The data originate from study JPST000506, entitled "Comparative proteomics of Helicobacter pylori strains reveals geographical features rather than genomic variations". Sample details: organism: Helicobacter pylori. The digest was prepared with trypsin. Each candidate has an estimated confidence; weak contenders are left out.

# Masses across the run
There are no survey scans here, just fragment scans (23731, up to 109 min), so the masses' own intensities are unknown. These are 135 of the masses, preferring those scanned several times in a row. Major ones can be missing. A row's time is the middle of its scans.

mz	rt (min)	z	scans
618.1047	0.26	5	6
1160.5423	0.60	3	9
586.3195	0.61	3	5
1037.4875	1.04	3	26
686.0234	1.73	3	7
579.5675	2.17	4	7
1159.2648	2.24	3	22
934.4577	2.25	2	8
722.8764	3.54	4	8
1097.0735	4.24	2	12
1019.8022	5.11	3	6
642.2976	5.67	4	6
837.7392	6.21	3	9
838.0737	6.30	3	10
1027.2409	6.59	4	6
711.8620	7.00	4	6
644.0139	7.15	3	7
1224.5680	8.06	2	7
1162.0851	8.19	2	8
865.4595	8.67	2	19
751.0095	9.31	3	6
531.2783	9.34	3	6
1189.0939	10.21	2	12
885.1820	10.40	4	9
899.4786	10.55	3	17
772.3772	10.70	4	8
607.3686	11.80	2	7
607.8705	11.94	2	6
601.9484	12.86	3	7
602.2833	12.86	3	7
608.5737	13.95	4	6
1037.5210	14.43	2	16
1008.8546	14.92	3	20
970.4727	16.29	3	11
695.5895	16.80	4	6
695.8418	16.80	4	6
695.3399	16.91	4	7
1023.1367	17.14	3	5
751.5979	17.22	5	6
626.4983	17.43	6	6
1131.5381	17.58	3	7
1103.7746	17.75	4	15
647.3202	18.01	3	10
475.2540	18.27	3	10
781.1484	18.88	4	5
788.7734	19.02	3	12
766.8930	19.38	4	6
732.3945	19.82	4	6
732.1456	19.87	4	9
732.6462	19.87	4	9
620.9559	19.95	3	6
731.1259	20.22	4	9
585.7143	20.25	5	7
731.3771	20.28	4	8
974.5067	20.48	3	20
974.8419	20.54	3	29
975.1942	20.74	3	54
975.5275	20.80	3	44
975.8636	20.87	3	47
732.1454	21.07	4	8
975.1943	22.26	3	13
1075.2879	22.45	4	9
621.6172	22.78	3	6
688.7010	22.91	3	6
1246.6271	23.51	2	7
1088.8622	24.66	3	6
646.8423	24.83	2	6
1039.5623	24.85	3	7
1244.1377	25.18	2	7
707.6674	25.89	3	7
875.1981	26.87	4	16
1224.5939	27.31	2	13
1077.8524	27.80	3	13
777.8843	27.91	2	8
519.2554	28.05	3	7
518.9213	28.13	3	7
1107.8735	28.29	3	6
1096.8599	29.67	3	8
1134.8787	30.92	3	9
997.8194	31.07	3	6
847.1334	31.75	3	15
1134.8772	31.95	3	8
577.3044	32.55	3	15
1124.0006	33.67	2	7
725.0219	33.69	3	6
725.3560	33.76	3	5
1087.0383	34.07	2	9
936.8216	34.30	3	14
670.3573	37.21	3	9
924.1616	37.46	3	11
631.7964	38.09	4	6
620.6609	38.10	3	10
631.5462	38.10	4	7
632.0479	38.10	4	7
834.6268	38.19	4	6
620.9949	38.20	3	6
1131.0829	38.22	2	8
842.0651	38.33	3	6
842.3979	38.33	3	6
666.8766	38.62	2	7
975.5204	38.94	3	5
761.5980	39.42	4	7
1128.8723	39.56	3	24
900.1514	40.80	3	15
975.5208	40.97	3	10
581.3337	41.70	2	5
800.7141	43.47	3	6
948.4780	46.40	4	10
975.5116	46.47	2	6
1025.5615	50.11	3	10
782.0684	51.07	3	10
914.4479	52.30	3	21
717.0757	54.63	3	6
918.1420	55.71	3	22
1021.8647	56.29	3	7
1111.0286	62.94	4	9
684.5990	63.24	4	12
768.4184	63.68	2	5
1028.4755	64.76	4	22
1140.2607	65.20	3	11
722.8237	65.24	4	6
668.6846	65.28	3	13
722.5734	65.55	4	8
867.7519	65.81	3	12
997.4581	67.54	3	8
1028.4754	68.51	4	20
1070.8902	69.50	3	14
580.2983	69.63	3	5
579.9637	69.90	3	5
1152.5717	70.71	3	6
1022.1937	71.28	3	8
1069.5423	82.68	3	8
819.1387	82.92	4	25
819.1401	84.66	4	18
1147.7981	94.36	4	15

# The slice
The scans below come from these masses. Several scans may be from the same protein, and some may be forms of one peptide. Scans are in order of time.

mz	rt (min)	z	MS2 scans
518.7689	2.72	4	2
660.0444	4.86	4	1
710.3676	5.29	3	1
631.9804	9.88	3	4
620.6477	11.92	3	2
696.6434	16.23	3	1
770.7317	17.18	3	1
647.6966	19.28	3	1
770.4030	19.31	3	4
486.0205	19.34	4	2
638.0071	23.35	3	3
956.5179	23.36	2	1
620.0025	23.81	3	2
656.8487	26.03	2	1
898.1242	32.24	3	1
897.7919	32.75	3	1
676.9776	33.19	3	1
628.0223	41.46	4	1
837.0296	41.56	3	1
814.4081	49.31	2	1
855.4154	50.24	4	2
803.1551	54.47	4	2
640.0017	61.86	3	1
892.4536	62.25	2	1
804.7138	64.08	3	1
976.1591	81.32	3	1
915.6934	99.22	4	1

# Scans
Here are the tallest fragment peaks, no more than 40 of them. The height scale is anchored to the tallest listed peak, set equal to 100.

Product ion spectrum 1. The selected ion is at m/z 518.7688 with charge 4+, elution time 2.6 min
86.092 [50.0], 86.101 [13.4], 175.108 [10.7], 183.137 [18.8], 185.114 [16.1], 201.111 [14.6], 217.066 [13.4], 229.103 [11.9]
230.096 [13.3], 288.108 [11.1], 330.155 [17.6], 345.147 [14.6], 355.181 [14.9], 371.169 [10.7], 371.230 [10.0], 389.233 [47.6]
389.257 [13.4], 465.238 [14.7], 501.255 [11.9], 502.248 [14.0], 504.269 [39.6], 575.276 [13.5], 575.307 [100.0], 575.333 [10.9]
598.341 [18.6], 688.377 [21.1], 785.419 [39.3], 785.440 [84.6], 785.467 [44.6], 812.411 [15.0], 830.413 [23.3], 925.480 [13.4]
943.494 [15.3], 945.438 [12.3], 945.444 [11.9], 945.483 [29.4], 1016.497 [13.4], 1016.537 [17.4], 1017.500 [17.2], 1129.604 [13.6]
Identified fragments:
y4: 504.269
y5: 575.307
y6: 688.377
y7: 785.440
y8: 945.483
y9: 1016.497
y10: 1129.604
b5: 501.255
b8: 830.413
b9: 943.494
y3-18: 371.230
b8-18: 812.411
b9-18: 925.480
int. C(cam)PI: 371.169
imm. L/I: 86.092
Putative IDs:
#1 LATQSITDLLAC(cam)PIADTIR: very likely, 90%

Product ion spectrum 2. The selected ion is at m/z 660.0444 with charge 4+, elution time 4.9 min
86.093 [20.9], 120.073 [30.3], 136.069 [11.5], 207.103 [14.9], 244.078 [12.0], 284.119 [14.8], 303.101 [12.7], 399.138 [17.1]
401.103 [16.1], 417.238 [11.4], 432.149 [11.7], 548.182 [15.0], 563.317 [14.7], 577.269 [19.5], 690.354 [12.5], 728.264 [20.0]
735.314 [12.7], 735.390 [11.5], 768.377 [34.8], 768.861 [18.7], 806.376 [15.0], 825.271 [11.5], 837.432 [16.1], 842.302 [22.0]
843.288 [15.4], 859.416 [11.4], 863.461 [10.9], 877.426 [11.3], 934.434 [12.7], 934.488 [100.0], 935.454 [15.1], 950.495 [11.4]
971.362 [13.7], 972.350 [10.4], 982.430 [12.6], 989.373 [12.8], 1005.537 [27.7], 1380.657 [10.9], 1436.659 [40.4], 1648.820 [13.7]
Identified fragments:
y5: 690.354
y6: 837.432
y7: 934.488
y8: 1005.537
y12: 1436.659
y13(2+): 768.377
y14: 1648.820
b5: 728.264
b6: 842.302
b7: 989.373
b3-17: 401.103
b4-17: 548.182
b6-17: 825.271
b7-18: 971.362
b7-17: 972.350
int. GMNE: 432.149
imm. L/I: 86.093
Putative IDs:
#1 QC(cam)EFYNFLVGMNEAPFIC(cam)NRK: very likely, 90%

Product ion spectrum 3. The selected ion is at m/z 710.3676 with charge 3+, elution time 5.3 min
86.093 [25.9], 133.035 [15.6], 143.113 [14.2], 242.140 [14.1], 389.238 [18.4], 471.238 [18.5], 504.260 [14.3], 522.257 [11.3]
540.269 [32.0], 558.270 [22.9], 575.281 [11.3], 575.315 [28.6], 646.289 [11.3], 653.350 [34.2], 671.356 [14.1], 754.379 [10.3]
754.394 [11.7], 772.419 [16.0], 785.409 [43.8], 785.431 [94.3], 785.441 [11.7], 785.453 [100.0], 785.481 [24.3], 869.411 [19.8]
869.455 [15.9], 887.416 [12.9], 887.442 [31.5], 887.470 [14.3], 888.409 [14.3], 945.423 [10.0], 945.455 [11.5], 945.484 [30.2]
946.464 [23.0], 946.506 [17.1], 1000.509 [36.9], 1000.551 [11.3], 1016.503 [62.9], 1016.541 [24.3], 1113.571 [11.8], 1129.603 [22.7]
Identified fragments:
y5: 575.315
y7: 785.453
y8: 945.484
y10: 1129.603
b7: 772.419
b8: 887.442
Putative IDs:
#1 (cam)-LATQSITDLLAC(cam)PIADTIR: long shot, 35%
#2 something else: likely, 65%

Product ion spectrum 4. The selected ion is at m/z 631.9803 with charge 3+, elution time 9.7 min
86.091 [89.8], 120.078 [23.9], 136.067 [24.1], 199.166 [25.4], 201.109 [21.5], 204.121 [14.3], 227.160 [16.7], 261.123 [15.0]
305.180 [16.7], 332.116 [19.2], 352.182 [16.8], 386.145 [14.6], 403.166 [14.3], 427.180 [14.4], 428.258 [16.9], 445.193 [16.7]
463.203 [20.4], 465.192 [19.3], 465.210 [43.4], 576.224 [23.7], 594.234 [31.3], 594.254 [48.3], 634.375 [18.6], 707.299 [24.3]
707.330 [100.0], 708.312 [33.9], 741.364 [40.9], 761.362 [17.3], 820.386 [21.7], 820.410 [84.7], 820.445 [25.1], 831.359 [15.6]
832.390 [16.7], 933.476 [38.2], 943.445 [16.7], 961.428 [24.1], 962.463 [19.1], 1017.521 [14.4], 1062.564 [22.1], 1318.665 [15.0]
Identified fragments:
y3: 305.180
y4: 465.210
y5: 594.254
y6: 707.330
y7: 820.410
y9: 1062.564
y12: 1318.665
b9-18: 943.445
int. IEC(cam): 403.166
Putative IDs:
#1 LDFSIANAEIIIEC(cam)TGK: very likely, 90%

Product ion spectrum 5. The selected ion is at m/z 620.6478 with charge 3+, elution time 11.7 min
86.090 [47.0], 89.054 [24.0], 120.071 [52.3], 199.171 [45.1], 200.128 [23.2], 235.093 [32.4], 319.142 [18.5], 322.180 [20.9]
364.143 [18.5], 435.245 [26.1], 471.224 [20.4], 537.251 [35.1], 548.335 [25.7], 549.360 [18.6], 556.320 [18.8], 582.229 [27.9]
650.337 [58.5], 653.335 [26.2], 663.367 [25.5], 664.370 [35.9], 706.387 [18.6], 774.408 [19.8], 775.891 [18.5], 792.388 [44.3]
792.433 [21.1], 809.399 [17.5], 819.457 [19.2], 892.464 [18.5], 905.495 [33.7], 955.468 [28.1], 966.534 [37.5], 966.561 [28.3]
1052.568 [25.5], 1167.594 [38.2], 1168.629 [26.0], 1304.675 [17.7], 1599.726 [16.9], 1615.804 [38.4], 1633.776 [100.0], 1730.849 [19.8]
Identified fragments:
y2: 322.180
y5: 663.367
y6: 792.433
y7: 905.495
y8: 1052.568
y9: 1167.594
y10: 1304.675
y13: 1633.776
b8: 955.468
y6-18: 774.408
y13-18: 1615.804
Putative IDs:
#1 LLNNTHDFLEDLIFR: very likely, 90%

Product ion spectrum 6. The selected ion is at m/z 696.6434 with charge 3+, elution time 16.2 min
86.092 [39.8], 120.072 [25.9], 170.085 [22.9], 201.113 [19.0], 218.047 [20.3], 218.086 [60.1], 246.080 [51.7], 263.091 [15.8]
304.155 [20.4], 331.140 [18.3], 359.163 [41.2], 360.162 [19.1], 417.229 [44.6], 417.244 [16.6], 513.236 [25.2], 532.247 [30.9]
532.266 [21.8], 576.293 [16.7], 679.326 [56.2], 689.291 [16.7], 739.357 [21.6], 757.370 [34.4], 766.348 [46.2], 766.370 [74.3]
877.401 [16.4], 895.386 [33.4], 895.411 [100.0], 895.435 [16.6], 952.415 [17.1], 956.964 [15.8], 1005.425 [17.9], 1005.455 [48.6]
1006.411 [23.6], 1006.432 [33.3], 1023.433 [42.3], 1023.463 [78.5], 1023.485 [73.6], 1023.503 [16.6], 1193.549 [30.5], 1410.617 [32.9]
Identified fragments:
y3: 417.244
y4: 532.266
y6: 766.370
y7: 895.411
y8: 1023.485
y12: 1410.617
b8: 895.386
b9: 952.415
b11: 1193.549
y7-18: 877.401
y8-18: 1005.455
y8-17: 1006.432
int. C(cam)GI: 331.140
Putative IDs:
#1 NMITAFGC(cam)GIQESFDIER: very likely, 90%

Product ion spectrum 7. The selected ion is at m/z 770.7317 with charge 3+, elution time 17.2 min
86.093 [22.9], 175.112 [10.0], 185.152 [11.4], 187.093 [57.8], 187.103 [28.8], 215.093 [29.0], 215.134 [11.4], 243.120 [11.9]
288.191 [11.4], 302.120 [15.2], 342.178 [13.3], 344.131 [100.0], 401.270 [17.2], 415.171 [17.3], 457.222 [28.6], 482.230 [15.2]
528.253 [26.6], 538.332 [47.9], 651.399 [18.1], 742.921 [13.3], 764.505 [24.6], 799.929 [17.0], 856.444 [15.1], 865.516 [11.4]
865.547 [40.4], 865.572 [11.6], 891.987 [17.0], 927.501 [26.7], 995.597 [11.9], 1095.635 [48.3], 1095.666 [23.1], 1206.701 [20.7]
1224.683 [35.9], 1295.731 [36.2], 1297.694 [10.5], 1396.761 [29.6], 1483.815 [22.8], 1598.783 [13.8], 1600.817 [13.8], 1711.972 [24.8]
Identified fragments:
y6: 764.505
y7: 865.572
y9: 1095.666
y10: 1224.683
y11: 1295.731
y12: 1396.761
y13: 1483.815
y14(2+): 799.929
y16(2+): 891.987
y17(2+): 927.501
b4: 457.222
y10-18: 1206.701
Putative IDs:
#1 DVEIAAIN(deam)STAETETLLHLIR: near certain, 98%

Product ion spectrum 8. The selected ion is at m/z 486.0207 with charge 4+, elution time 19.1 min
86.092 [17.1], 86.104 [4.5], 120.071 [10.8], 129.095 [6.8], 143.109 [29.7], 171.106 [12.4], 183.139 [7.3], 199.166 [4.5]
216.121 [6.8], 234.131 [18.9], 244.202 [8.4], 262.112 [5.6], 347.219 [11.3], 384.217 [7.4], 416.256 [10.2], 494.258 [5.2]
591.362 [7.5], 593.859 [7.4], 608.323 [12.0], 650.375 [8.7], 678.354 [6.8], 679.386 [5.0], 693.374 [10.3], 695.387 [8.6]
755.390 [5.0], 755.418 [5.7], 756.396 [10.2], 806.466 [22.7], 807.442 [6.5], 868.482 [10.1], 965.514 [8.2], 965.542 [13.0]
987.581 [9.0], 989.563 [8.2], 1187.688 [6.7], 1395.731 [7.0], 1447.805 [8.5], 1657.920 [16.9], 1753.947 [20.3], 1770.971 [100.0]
Identified fragments:
y6: 755.418
y7: 868.482
y8: 965.542
y13: 1657.920
y14: 1770.971
b10(2+): 593.859
b12: 1447.805
y14-17: 1753.947
Putative IDs:
#1 GLLNRFFKPLFNFISK: very likely, 90%

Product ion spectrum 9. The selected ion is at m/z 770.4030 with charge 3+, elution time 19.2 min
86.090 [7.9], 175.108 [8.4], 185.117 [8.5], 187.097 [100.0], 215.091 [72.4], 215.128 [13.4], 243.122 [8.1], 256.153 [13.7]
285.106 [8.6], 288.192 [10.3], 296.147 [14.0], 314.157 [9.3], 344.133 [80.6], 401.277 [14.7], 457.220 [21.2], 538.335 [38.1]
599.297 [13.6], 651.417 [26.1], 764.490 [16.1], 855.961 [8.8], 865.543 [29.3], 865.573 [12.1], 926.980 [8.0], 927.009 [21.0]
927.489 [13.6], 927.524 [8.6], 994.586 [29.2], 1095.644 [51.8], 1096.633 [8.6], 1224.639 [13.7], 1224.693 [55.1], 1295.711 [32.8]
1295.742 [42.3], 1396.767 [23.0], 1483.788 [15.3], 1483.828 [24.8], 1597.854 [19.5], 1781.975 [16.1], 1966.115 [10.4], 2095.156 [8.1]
Compared with scan 7, this peptide measures about 0.99 Da lighter. Recurring here: scan 7's y7, y9, y10, y11, y12 and y13. Shifted by that mass, divided by the ion's charge: that scan's y17(2+) to 927.009.
Identified fragments:
y5: 651.417
y7: 865.573
y8: 994.586
y9: 1095.644
y10: 1224.693
y11: 1295.742
y12: 1396.767
y13: 1483.828
y14: 1597.854
y15(2+): 855.961
y16: 1781.975
y17(2+): 927.009
y18: 1966.115
y19: 2095.156
b6: 599.297
Putative IDs:
#1 DVEIAAINSTAETETLLHLIR: near certain, 99%

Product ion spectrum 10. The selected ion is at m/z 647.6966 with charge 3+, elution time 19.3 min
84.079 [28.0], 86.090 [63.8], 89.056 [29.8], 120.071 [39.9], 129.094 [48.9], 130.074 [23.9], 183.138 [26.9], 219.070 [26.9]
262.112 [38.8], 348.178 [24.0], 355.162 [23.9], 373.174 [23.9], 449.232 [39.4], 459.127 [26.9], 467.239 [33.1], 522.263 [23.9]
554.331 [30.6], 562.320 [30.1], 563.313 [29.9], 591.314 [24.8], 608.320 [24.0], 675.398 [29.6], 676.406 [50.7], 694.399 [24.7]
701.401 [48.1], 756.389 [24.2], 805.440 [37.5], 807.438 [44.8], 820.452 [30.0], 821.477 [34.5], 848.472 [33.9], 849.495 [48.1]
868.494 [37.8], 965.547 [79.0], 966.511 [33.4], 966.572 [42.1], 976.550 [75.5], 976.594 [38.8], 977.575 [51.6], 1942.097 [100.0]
Identified fragments:
y7: 868.494
y8: 965.547
y11(2+): 694.399
b5: 554.331
b6: 701.401
b7: 848.472
y5-17: 591.314
y13-18(2+): 820.452
imm. K-17: 84.079
Putative IDs:
#1 GLLNRFFKPLFNFISK: very likely, 90%

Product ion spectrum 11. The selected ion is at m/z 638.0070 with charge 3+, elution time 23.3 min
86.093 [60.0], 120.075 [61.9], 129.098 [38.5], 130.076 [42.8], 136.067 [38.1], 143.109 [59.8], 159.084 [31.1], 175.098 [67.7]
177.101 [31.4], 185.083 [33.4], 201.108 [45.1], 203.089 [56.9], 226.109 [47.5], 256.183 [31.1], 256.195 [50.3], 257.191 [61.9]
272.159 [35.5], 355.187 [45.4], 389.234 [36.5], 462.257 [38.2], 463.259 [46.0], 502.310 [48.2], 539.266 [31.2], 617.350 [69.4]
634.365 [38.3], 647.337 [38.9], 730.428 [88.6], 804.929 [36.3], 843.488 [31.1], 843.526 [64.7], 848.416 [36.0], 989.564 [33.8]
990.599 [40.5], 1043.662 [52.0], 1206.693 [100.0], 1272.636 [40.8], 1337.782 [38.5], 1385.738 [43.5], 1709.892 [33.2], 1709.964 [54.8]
Identified fragments:
y5: 617.350
y7: 843.526
y9: 1043.662
y10: 1206.693
y15: 1709.964
int. ASL: 272.159
imm. L/I: 86.093
Putative IDs:
#1 TTTASLMYSLLLDLNKK: very likely, 90%

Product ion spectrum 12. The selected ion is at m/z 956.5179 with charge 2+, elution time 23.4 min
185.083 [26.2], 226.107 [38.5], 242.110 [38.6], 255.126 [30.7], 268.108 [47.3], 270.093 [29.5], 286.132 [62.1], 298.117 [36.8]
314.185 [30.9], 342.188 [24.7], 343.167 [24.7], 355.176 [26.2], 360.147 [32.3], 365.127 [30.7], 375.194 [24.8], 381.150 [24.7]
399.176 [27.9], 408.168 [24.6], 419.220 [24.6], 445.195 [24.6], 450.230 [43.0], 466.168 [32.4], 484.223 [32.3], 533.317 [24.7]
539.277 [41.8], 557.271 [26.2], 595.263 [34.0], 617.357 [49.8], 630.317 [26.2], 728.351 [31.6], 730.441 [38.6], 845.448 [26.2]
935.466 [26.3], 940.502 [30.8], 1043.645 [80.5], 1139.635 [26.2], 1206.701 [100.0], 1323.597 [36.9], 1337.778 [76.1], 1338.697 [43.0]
Same neutral mass as scan 11, at another charge and at about the same time. Shared peaks include scan 11's y5, y9 and y10.
Identified fragments:
y5: 617.357
y6: 730.441
y9: 1043.645
y10: 1206.701
Putative IDs:
#1 TTTASLMYSLLLDLNKK: very likely, 90%

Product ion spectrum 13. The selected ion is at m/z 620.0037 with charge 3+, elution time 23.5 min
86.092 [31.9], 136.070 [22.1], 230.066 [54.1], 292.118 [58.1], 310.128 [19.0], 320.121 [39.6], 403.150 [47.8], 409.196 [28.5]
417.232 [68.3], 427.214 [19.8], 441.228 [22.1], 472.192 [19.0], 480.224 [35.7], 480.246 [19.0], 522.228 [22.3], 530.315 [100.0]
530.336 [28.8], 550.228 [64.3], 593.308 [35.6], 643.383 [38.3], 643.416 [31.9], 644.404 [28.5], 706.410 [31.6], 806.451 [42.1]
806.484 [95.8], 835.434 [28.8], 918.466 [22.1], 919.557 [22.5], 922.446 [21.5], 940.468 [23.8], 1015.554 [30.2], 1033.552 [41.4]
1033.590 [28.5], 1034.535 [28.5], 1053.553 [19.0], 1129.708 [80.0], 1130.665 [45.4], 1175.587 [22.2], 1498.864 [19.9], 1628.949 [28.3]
Identified fragments:
y4: 530.336
y5: 643.416
y6: 806.484
y7: 919.557
y9: 1129.708
y13: 1628.949
y12-17: 1498.864
b8-17: 922.446
b9-18: 1034.535
Putative IDs:
#1 DNLEEKPLLYLLLER: very likely, 90%

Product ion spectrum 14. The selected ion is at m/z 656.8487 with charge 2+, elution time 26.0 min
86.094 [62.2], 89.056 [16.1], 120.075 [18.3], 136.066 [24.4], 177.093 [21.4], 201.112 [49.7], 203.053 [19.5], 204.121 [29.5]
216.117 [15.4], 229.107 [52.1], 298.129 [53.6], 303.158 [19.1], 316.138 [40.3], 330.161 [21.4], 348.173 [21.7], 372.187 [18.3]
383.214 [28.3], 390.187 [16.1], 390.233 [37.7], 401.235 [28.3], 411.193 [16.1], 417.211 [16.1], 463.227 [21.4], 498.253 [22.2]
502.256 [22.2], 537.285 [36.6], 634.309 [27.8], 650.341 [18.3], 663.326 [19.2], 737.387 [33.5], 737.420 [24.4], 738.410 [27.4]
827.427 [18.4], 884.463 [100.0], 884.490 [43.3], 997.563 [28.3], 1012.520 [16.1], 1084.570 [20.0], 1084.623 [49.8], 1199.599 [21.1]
Identified fragments:
y4: 390.233
y7: 737.420
y8: 884.490
y9: 997.563
y10: 1084.623
b6: 663.326
imm. L/I: 86.094
Putative IDs:
#1 LDSLFSLFSVGK: toss-up, 50%
#2 IDSLFSLFSVGK: toss-up, 50%
I/L variants: identical fragment masses.

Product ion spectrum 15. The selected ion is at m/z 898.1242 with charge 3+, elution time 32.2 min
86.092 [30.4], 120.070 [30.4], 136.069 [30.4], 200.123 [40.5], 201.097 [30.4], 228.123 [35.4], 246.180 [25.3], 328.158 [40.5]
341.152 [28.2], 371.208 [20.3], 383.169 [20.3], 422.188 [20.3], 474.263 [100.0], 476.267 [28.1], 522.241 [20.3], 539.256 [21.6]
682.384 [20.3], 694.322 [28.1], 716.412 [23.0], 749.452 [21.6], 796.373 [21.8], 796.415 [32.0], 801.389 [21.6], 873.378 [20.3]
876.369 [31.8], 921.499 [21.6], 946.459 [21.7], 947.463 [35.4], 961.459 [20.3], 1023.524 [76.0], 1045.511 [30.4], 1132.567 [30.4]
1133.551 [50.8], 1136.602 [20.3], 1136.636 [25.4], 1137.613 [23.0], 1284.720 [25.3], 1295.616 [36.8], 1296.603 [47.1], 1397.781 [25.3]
Identified fragments:
y2: 246.180
y6: 716.412
y8: 946.459
y9: 1045.511
y10: 1132.567
y11: 1295.616
b6: 682.384
b10: 1137.613
b12: 1397.781
Putative IDs:
#1 N(deam)IEKPVLDNIFLYSVDDLEPMVK: likely, 65%
#2 NIEKPVLDNIFLYSVDDLEPMVK with an M+1 precursor: long shot, 15%
#3 something else: long shot, 20%
The 1 Da shift has two readings: isotope or deamidation.

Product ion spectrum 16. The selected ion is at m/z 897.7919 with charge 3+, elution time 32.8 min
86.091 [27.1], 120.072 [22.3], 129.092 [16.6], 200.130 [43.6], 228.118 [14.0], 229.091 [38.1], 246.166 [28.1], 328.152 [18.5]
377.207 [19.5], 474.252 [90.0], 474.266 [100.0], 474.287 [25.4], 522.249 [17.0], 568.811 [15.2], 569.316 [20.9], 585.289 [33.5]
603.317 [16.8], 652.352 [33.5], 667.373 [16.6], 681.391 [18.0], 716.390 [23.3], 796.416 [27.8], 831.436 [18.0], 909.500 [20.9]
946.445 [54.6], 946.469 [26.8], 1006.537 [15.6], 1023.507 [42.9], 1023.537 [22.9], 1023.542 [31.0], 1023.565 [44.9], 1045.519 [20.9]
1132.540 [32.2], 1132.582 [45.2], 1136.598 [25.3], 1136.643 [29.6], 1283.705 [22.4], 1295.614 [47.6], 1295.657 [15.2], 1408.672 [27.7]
Identified fragments:
y4: 474.266
y5: 603.317
y6: 716.390
y7: 831.436
y8: 946.445
y9: 1045.519
y10: 1132.540
y11: 1295.614
b6: 681.391
b8: 909.500
b9: 1023.542
b10: 1136.643
b10(2+): 568.811
b11: 1283.705
b9-17: 1006.537
b10(2+) 13C: 569.316
Putative IDs:
#1 NIEKPVLDNIFLYSVDDLEPMVK: near certain, 99%

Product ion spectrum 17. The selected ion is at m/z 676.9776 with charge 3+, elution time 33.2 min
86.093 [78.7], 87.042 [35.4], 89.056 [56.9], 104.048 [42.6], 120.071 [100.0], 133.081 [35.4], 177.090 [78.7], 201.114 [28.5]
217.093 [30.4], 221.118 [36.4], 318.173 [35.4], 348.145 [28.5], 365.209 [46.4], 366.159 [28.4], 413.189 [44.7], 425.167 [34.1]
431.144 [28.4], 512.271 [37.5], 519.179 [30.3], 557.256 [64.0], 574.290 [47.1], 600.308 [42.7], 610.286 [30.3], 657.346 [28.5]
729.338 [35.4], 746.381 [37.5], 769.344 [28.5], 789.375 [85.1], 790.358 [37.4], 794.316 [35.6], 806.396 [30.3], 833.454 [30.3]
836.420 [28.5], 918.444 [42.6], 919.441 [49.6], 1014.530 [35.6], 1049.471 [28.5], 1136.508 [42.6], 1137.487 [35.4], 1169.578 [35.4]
Identified fragments:
y7: 918.444
y8: 1049.471
y9: 1136.508
b6: 574.290
b8: 746.381
y7 13C: 919.441
Putative IDs:
#1 GFLANAATFSMENYFFAK: very likely, 90%

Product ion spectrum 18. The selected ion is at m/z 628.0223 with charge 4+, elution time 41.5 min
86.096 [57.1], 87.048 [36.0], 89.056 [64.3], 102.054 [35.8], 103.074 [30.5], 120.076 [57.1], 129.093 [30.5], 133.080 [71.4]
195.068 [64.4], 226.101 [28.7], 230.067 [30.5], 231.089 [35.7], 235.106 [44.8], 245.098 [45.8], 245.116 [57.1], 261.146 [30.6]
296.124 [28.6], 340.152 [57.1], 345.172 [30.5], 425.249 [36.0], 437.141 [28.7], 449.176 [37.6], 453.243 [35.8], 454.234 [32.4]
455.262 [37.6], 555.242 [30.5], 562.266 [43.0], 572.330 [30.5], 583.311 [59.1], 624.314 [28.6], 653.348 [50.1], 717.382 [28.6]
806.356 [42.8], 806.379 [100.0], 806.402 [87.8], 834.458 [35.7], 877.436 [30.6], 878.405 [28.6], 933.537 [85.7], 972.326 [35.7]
Against scan 2, the neutral mass is about 128.09 Da lighter. Moved by the same mass: that scan's y5 to 562.266 (y4 here), y7 to 806.402 (y6 here), y8 to 877.436 (y7 here).
Identified fragments:
y4: 562.266
y6: 806.402
y7: 877.436
imm. L/I: 86.096
imm. E: 102.054
Putative IDs:
#1 QC(cam)EFYNFLVGMNEAPFIC(cam)NR: toss-up, 60%
#2 something else: toss-up, 40%

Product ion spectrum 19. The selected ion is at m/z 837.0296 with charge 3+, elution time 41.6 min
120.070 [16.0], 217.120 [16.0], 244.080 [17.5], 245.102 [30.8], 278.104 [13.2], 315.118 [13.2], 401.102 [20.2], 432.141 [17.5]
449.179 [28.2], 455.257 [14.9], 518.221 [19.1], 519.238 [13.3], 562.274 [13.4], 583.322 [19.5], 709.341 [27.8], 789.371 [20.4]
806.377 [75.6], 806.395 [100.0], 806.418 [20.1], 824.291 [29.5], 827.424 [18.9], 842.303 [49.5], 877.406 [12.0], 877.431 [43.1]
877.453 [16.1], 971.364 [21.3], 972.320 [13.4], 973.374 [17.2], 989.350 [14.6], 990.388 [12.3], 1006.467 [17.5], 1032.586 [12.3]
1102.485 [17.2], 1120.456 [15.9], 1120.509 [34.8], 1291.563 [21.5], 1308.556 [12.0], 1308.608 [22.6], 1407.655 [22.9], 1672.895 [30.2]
Against scan 2, the neutral mass is about 128.08 Da lighter. Shared peaks include scan 2's b6. Moved by the same mass: that scan's y5 to 562.274 (y4 here), y6 to 709.341 (y5 here), y7 to 806.395 (y6 here).
Identified fragments:
y4: 562.274
y5: 709.341
y6: 806.395
y7: 877.431
y8: 1006.467
y9: 1120.509
y11: 1308.608
y12: 1407.655
b6: 842.303
b8: 1102.485
y6-17: 789.371
y11-17: 1291.563
b6-18: 824.291
b7-18: 971.364
Putative IDs:
#1 QC(cam)EFYNFLVGMNEAPFIC(cam)NR: very likely, 90%

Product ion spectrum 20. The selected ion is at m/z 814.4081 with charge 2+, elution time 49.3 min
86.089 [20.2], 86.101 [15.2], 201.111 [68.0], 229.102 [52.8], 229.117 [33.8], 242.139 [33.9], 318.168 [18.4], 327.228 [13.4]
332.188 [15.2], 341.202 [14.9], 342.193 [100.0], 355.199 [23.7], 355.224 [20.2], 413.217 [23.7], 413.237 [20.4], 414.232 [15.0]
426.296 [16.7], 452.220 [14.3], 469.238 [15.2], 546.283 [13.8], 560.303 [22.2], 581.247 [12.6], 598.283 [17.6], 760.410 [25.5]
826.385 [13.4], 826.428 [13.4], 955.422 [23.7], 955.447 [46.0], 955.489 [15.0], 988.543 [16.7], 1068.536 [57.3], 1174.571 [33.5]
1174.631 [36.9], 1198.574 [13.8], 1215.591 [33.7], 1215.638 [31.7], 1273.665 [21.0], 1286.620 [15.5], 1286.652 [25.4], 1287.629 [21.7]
Identified fragments:
y5: 598.283
y7: 826.385
y8: 955.447
y9: 1068.536
y10: 1215.591
y11: 1286.652
b2: 229.117
b4: 413.237
b5: 560.303
y4-17: 452.220
y10-17: 1198.574
Putative IDs:
#1 DILAFLEEVENHAK: very likely, 90%

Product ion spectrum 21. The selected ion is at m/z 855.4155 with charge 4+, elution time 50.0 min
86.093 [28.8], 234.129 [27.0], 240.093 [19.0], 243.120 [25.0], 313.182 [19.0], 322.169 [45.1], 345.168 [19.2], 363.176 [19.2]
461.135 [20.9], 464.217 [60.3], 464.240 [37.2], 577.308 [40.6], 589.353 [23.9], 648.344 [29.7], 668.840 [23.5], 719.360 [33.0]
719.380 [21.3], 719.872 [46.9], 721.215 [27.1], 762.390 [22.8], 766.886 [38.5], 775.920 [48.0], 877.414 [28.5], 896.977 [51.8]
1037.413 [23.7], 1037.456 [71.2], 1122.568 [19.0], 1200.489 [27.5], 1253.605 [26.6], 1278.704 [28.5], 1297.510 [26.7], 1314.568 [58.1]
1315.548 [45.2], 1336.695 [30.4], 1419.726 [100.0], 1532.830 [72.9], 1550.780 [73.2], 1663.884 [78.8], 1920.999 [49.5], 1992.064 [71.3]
Identified fragments:
y4: 464.240
y5: 577.308
y6: 648.344
y7: 762.390
y8: 877.414
y9: 1037.456
y11: 1314.568
b11: 1122.568
b13: 1336.695
b13(2+): 668.840
b14(2+): 719.380
b15(2+): 775.920
b16: 1663.884
b17(2+): 896.977
b18: 1920.999
b19: 1992.064
b14-18: 1419.726
b15-18: 1532.830
imm. L/I: 86.093
Putative IDs:
#1 LAHSGQGSLRDTITLLEQAINYC(cam)DNAITESK: toss-up, 60%
#2 LAHSGQGSLRDTLTLLEQAINYC(cam)DNAITESK: long shot, 35%
I/L variants: identical fragment masses.

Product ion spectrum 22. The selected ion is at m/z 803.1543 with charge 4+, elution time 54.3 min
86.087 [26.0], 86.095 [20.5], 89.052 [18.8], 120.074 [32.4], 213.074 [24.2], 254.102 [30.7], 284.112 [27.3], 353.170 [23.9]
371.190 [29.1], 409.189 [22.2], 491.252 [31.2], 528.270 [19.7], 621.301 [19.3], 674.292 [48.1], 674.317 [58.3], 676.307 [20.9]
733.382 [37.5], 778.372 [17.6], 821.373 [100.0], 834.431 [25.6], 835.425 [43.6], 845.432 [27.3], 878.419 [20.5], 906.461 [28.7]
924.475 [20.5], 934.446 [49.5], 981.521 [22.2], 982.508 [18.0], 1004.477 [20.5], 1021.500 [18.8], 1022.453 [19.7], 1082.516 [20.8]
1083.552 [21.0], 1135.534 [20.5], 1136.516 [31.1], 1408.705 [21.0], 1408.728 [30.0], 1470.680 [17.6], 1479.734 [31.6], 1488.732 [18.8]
Identified fragments:
y6: 733.382
y7: 834.431
y8: 981.521
y8(2+): 491.252
b6: 674.317
b7: 821.373
b8: 934.446
b9: 1021.500
b10: 1135.534
b9-17: 1004.477
b26-17(2+): 1408.705
a8: 906.461
int. PSSV: 371.190
imm. L/I: 86.095
Putative IDs:
#1 ERVSSDFISNPSSVIIAPDLTFTLENMVK: very likely, 90%

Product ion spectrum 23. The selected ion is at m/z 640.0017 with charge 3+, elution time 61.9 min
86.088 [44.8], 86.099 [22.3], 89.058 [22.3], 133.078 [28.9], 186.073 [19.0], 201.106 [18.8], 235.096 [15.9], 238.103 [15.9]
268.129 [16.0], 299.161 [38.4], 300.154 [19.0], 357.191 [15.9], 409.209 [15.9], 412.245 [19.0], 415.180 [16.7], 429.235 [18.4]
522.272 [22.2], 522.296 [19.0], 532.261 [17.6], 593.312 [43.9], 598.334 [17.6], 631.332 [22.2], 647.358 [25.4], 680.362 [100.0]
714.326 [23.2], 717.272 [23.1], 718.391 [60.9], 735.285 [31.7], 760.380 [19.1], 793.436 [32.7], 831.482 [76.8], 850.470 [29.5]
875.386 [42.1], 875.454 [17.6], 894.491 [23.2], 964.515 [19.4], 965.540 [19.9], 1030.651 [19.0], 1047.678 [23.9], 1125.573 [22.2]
Identified fragments:
y3: 409.209
y4: 522.296
y6: 680.362
y7: 793.436
y8: 850.470
y9: 964.515
b4: 412.245
b5: 598.334
b10: 1125.573
imm. L/I: 86.099
Putative IDs:
#1 NALLWDLQNGLSALYAR: very likely, 90%

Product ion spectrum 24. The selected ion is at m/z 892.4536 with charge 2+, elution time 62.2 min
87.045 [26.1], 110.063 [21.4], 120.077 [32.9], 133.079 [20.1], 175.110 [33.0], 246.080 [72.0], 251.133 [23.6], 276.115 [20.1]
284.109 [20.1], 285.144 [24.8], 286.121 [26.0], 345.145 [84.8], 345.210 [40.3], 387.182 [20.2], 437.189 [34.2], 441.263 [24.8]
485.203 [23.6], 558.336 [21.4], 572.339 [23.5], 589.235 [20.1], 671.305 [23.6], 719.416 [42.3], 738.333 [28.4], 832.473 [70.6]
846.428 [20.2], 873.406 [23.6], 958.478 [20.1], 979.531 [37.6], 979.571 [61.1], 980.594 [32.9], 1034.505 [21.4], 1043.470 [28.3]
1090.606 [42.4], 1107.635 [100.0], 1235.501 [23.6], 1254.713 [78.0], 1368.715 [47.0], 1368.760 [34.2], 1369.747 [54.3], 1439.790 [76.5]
Identified fragments:
y6: 719.416
y8: 979.571
y9: 1107.635
y10: 1254.713
y11: 1368.760
y12: 1439.790
y9-17: 1090.606
Putative IDs:
#1 VNMANFQFLFNLGLR: likely, 65%
#2 MNVANFQFLFNLGLR: long shot, 25%
Another sequence also explains some of the peaks.

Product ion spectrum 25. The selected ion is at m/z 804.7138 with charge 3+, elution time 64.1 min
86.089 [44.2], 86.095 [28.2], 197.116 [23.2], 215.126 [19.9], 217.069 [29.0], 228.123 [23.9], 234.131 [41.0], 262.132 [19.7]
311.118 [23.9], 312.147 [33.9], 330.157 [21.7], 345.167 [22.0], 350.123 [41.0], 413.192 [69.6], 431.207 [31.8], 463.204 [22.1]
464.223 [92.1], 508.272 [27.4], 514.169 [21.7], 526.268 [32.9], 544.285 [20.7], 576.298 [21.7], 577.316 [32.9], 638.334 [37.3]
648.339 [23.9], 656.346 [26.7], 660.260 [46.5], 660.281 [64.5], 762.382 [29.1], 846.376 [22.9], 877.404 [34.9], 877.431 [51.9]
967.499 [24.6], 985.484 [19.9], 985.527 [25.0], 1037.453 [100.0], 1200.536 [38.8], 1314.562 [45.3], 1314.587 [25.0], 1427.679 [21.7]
Identified fragments:
y5: 577.316
y8: 877.431
y9: 1037.453
y10: 1200.536
y11: 1314.562
b4: 431.207
b9: 985.527
b9-18: 967.499
imm. L/I: 86.095
Putative IDs:
#1 DTITLLEQAINYC(cam)DNAITESK: toss-up, 55%
#2 DTLTLLEQAINYC(cam)DNAITESK: long shot, 35%
I/L variants: identical fragment masses.

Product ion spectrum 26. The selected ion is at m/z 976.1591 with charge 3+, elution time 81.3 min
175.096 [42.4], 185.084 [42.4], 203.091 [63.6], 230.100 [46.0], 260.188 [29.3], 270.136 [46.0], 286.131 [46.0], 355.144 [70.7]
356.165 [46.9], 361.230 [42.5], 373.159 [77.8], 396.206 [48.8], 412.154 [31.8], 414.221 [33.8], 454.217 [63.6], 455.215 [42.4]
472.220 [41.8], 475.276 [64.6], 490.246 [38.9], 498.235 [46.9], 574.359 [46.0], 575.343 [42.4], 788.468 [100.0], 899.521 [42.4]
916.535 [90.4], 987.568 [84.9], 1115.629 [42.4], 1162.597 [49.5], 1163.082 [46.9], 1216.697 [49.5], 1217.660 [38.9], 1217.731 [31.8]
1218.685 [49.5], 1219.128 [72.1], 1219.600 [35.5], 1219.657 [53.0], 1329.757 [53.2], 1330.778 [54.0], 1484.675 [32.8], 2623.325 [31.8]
Identified fragments:
y4: 475.276
y5: 574.359
y7: 788.468
y8: 916.535
y9: 987.568
y10: 1115.629
y11: 1216.697
y12: 1329.757
y21(2+): 1162.597
y22(2+): 1219.128
y24: 2623.325
b5: 490.246
b14: 1484.675
y8-17: 899.521
Putative IDs:
#1 TTTSVIDTTNDAQNLLTQAQTIVNTLK and a sodium ion in place of a proton (+21.982 Da), position not fixed by the fragments: toss-up, 40%
#2 something else: toss-up, 60%

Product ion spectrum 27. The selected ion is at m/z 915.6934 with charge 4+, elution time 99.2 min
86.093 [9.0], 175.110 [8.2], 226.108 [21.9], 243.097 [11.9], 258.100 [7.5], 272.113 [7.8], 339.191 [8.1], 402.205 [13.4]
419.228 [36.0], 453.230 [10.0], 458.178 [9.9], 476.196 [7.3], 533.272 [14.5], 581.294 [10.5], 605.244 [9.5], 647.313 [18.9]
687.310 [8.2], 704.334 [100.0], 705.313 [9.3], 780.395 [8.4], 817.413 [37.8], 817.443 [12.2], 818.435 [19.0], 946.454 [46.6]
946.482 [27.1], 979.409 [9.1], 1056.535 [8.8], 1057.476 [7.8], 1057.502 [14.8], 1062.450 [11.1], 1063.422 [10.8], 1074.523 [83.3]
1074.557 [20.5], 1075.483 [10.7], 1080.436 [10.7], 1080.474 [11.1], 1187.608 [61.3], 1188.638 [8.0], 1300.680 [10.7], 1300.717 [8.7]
Identified fragments:
y6: 704.334
y7: 817.443
y8: 946.482
y9: 1074.523
y10: 1187.608
y11: 1300.717
b5: 476.196
b9: 979.409
b10: 1080.474
y6-17: 687.310
y9-18: 1056.535
y9-17: 1057.502
b10-18: 1062.450
b10-17: 1063.422
Putative IDs:
#1 TSTADFNNQTPQINQAQTLANTLIQELGNNPFR: very likely, 90%

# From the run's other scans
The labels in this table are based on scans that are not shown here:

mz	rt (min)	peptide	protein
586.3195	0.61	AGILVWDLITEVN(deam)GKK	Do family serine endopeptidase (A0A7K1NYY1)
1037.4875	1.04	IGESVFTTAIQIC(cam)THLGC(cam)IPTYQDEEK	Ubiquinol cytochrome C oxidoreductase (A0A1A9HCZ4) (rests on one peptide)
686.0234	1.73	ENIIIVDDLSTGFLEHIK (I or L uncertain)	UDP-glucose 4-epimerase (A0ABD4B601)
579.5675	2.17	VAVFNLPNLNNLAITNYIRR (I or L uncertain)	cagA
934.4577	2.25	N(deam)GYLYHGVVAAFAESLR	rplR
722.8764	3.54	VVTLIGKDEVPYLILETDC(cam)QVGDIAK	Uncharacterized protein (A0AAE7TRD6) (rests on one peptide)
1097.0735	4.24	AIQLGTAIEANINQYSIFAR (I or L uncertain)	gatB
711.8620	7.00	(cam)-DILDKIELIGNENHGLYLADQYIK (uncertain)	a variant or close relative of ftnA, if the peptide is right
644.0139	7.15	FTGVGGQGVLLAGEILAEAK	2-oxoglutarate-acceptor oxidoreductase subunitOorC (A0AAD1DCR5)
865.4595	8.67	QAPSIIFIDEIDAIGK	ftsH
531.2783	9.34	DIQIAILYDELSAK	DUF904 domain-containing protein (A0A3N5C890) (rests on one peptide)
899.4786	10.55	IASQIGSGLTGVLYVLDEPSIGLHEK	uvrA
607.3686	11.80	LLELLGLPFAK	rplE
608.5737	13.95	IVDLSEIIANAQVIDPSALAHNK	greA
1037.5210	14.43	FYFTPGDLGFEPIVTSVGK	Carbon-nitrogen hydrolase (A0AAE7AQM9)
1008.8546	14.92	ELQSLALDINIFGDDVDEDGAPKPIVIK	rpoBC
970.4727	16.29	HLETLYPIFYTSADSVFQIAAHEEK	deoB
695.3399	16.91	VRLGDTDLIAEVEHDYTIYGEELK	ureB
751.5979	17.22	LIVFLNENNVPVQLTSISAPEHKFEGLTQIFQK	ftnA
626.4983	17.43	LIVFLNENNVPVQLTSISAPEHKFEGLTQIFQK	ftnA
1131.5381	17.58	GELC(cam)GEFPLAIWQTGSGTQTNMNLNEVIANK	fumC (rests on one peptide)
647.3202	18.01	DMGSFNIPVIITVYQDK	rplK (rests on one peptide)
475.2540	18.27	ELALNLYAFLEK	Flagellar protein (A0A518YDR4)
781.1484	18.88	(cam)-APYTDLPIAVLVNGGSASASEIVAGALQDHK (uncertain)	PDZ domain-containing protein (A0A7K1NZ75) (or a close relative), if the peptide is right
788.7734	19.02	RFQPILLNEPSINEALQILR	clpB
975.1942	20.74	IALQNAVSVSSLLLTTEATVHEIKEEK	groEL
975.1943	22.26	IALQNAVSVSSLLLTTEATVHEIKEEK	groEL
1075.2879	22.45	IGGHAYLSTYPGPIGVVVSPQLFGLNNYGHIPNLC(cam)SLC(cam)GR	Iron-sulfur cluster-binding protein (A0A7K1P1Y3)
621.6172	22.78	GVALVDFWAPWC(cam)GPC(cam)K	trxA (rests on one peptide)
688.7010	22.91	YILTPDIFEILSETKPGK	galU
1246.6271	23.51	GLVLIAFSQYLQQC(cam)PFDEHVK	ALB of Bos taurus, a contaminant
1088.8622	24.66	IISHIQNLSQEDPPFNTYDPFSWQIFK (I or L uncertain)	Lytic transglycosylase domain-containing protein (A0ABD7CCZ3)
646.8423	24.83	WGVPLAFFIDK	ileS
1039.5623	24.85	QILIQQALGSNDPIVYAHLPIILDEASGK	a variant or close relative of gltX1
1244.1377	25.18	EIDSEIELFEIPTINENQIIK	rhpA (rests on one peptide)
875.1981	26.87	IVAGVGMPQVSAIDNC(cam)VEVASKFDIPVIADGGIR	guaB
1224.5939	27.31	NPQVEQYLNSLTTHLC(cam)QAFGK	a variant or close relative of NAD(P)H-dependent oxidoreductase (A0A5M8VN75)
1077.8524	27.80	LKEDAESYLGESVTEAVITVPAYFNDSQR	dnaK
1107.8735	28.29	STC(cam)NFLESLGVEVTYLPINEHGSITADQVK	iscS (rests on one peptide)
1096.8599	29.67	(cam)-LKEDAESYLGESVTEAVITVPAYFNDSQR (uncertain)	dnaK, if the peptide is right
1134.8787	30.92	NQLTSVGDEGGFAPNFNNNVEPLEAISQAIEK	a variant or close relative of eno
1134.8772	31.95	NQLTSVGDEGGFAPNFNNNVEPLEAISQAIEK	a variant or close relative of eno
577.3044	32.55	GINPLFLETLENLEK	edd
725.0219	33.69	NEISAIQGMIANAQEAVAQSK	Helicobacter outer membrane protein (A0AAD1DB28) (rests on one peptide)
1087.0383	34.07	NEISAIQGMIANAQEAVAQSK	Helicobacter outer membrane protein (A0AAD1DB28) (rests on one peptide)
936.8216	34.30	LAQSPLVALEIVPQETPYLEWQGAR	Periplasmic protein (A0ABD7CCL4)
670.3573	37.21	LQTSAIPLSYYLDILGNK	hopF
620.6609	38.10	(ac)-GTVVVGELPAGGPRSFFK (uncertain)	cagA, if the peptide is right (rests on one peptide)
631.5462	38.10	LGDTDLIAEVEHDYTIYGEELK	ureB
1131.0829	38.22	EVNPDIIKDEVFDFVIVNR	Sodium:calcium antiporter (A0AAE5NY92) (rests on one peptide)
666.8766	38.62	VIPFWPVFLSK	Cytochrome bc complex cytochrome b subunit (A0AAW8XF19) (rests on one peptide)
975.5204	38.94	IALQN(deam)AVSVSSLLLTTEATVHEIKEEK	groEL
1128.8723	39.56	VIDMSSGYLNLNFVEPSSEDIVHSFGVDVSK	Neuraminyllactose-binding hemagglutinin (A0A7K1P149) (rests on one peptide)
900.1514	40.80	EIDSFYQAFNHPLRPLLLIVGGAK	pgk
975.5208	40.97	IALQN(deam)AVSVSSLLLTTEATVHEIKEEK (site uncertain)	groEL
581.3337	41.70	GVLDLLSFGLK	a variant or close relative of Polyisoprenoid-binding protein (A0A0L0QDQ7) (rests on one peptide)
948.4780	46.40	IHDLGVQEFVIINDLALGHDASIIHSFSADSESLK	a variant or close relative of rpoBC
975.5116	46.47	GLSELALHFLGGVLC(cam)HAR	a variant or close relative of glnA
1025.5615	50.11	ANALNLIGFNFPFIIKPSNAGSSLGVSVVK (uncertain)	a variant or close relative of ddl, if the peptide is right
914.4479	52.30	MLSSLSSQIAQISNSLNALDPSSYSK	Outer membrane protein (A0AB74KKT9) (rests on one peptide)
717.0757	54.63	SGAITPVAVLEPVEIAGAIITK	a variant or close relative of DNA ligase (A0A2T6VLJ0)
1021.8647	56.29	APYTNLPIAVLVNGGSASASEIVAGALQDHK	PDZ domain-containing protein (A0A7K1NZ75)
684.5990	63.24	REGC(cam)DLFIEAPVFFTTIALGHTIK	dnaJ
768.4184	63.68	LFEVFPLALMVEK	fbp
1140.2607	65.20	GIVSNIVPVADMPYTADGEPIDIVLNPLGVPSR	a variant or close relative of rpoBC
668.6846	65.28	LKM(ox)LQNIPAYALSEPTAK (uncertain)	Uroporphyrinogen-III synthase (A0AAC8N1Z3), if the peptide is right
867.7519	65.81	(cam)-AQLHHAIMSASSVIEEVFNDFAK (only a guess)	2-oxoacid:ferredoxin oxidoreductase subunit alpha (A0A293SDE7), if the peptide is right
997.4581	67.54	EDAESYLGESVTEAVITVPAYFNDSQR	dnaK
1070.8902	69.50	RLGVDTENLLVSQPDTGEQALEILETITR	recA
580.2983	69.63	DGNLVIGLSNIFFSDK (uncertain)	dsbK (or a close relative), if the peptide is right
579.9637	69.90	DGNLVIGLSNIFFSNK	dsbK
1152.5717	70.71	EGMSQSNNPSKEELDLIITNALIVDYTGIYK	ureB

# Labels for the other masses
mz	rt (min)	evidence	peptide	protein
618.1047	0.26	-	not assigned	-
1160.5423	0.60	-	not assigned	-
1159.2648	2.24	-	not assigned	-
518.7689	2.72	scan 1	LATQSITDLLAC(cam)PIADTIR	cagE
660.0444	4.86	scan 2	QC(cam)EFYNFLVGMNEAPFIC(cam)NRK	cagE
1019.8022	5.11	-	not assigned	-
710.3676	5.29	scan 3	(cam)-LATQSITDLLAC(cam)PIADTIR (only a guess)	cagE, if the peptide is right
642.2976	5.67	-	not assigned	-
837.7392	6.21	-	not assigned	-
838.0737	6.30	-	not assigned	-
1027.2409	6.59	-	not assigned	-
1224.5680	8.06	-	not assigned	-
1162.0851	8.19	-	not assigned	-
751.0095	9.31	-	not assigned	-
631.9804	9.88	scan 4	LDFSIANAEIIIEC(cam)TGK	a variant or close relative of gap
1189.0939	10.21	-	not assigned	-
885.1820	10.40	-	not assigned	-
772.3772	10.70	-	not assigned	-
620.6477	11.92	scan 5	LLNNTHDFLEDLIFR	cagM
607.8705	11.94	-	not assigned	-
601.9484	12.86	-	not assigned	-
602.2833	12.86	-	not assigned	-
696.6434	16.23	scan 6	NMITAFGC(cam)GIQESFDIER	gyrB
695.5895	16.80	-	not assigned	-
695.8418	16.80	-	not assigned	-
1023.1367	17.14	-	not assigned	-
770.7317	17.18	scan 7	DVEIAAIN(deam)STAETETLLHLIR	gap
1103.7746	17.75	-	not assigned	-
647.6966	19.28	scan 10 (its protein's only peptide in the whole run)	GLLNRFFKPLFNFISK	Nickel/cobalt efflux system (A0A1Q2QDZ8) (rests on one peptide)
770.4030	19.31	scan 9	DVEIAAINSTAETETLLHLIR	gap
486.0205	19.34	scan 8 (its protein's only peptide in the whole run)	GLLNRFFKPLFNFISK	Nickel/cobalt efflux system (A0A1Q2QDZ8) (rests on one peptide)
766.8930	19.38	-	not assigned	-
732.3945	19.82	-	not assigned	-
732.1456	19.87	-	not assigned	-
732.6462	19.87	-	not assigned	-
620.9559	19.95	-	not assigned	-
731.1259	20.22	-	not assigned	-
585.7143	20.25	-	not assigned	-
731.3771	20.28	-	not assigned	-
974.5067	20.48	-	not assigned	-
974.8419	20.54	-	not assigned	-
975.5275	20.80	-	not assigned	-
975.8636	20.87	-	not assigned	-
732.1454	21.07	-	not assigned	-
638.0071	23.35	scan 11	TTTASLMYSLLLDLNKK	murE
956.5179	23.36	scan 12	TTTASLMYSLLLDLNKK	murE
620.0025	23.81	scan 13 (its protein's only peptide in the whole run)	DNLEEKPLLYLLLER	Uncharacterized protein (A0AB36S3E6) (rests on one peptide)
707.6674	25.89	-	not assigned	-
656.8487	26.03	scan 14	LDSLFSLFSVGK (I or L uncertain)	glyS
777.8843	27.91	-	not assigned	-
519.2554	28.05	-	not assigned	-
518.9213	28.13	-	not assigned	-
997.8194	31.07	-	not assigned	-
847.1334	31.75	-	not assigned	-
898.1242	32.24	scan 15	N(deam)IEKPVLDNIFLYSVDDLEPMVK (uncertain)	hemA, if the peptide is right
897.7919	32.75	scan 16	NIEKPVLDNIFLYSVDDLEPMVK	hemA
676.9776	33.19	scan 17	GFLANAATFSMENYFFAK	cagE
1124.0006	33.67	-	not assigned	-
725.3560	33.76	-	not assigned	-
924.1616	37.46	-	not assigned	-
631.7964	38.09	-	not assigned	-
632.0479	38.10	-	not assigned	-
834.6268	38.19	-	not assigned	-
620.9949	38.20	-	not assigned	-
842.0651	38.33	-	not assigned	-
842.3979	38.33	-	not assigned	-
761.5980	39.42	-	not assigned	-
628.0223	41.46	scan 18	QC(cam)EFYNFLVGMNEAPFIC(cam)NR (uncertain)	cagE, if the peptide is right
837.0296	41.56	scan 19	QC(cam)EFYNFLVGMNEAPFIC(cam)NR	cagE
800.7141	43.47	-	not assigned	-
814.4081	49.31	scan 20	DILAFLEEVENHAK	gyrB
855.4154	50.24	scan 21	LAHSGQGSLRDTITLLEQAINYC(cam)DNAITESK (I or L uncertain)	dnaX
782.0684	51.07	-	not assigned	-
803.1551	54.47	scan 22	ERVSSDFISNPSSVIIAPDLTFTLENMVK	Glyceraldehyde-3-phosphate dehydrogenase (A0AB73RDJ8)
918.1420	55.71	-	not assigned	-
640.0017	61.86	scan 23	NALLWDLQNGLSALYAR	COG3014 family protein (A0AAE7PKV9)
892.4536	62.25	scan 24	VNMANFQFLFNLGLR (uncertain)	a variant or close relative of Outer membrane protein (A0AAC8N2Y4), if the peptide is right
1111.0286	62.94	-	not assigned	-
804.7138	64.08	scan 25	DTITLLEQAINYC(cam)DNAITESK (I or L uncertain)	dnaX
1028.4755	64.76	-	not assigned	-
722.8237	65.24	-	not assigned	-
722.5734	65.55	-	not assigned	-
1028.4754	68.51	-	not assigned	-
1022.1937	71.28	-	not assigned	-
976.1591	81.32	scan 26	TTTSVIDTTNDAQNLLTQAQTIVNTLK with a sodium ion in place of a proton (+21.982 Da) (unlocalised) (only a guess)	Outer membrane protein (A0AAC8N2Y4), if the peptide is right
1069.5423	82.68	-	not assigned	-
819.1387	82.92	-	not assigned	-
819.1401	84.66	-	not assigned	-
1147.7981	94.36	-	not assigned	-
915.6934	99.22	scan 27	TSTADFNNQTPQINQAQTLANTLIQELGNNPFR	a variant or close relative of Outer membrane protein (A0AAC8N2Y4)

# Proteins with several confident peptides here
- Scans 1, 2, 17 and 19: 4 peptides of Type IV secretion system protein CagE (cagE, Q48252). These scans cover residues 340-360, 505-522 and 861-879 of its 983 residues. Scans 3 and 18 may belong here too.
- Scans 4, 7 and 9: 2 peptides of Type I glyceraldehyde-3-phosphate dehydrogenase (gap, A0AAE7P599) or of its close relatives.
- Scans 6 and 20: 2 peptides of DNA gyrase subunit B (gyrB, P55992). These scans cover residues 467-484 and 687-700 of its 773 residues.
- Scans 21 and 25: 2 peptides of DNA polymerase III subunit gamma/tau (dnaX, O25419). These scans cover residues 204-234 of its 578 residues.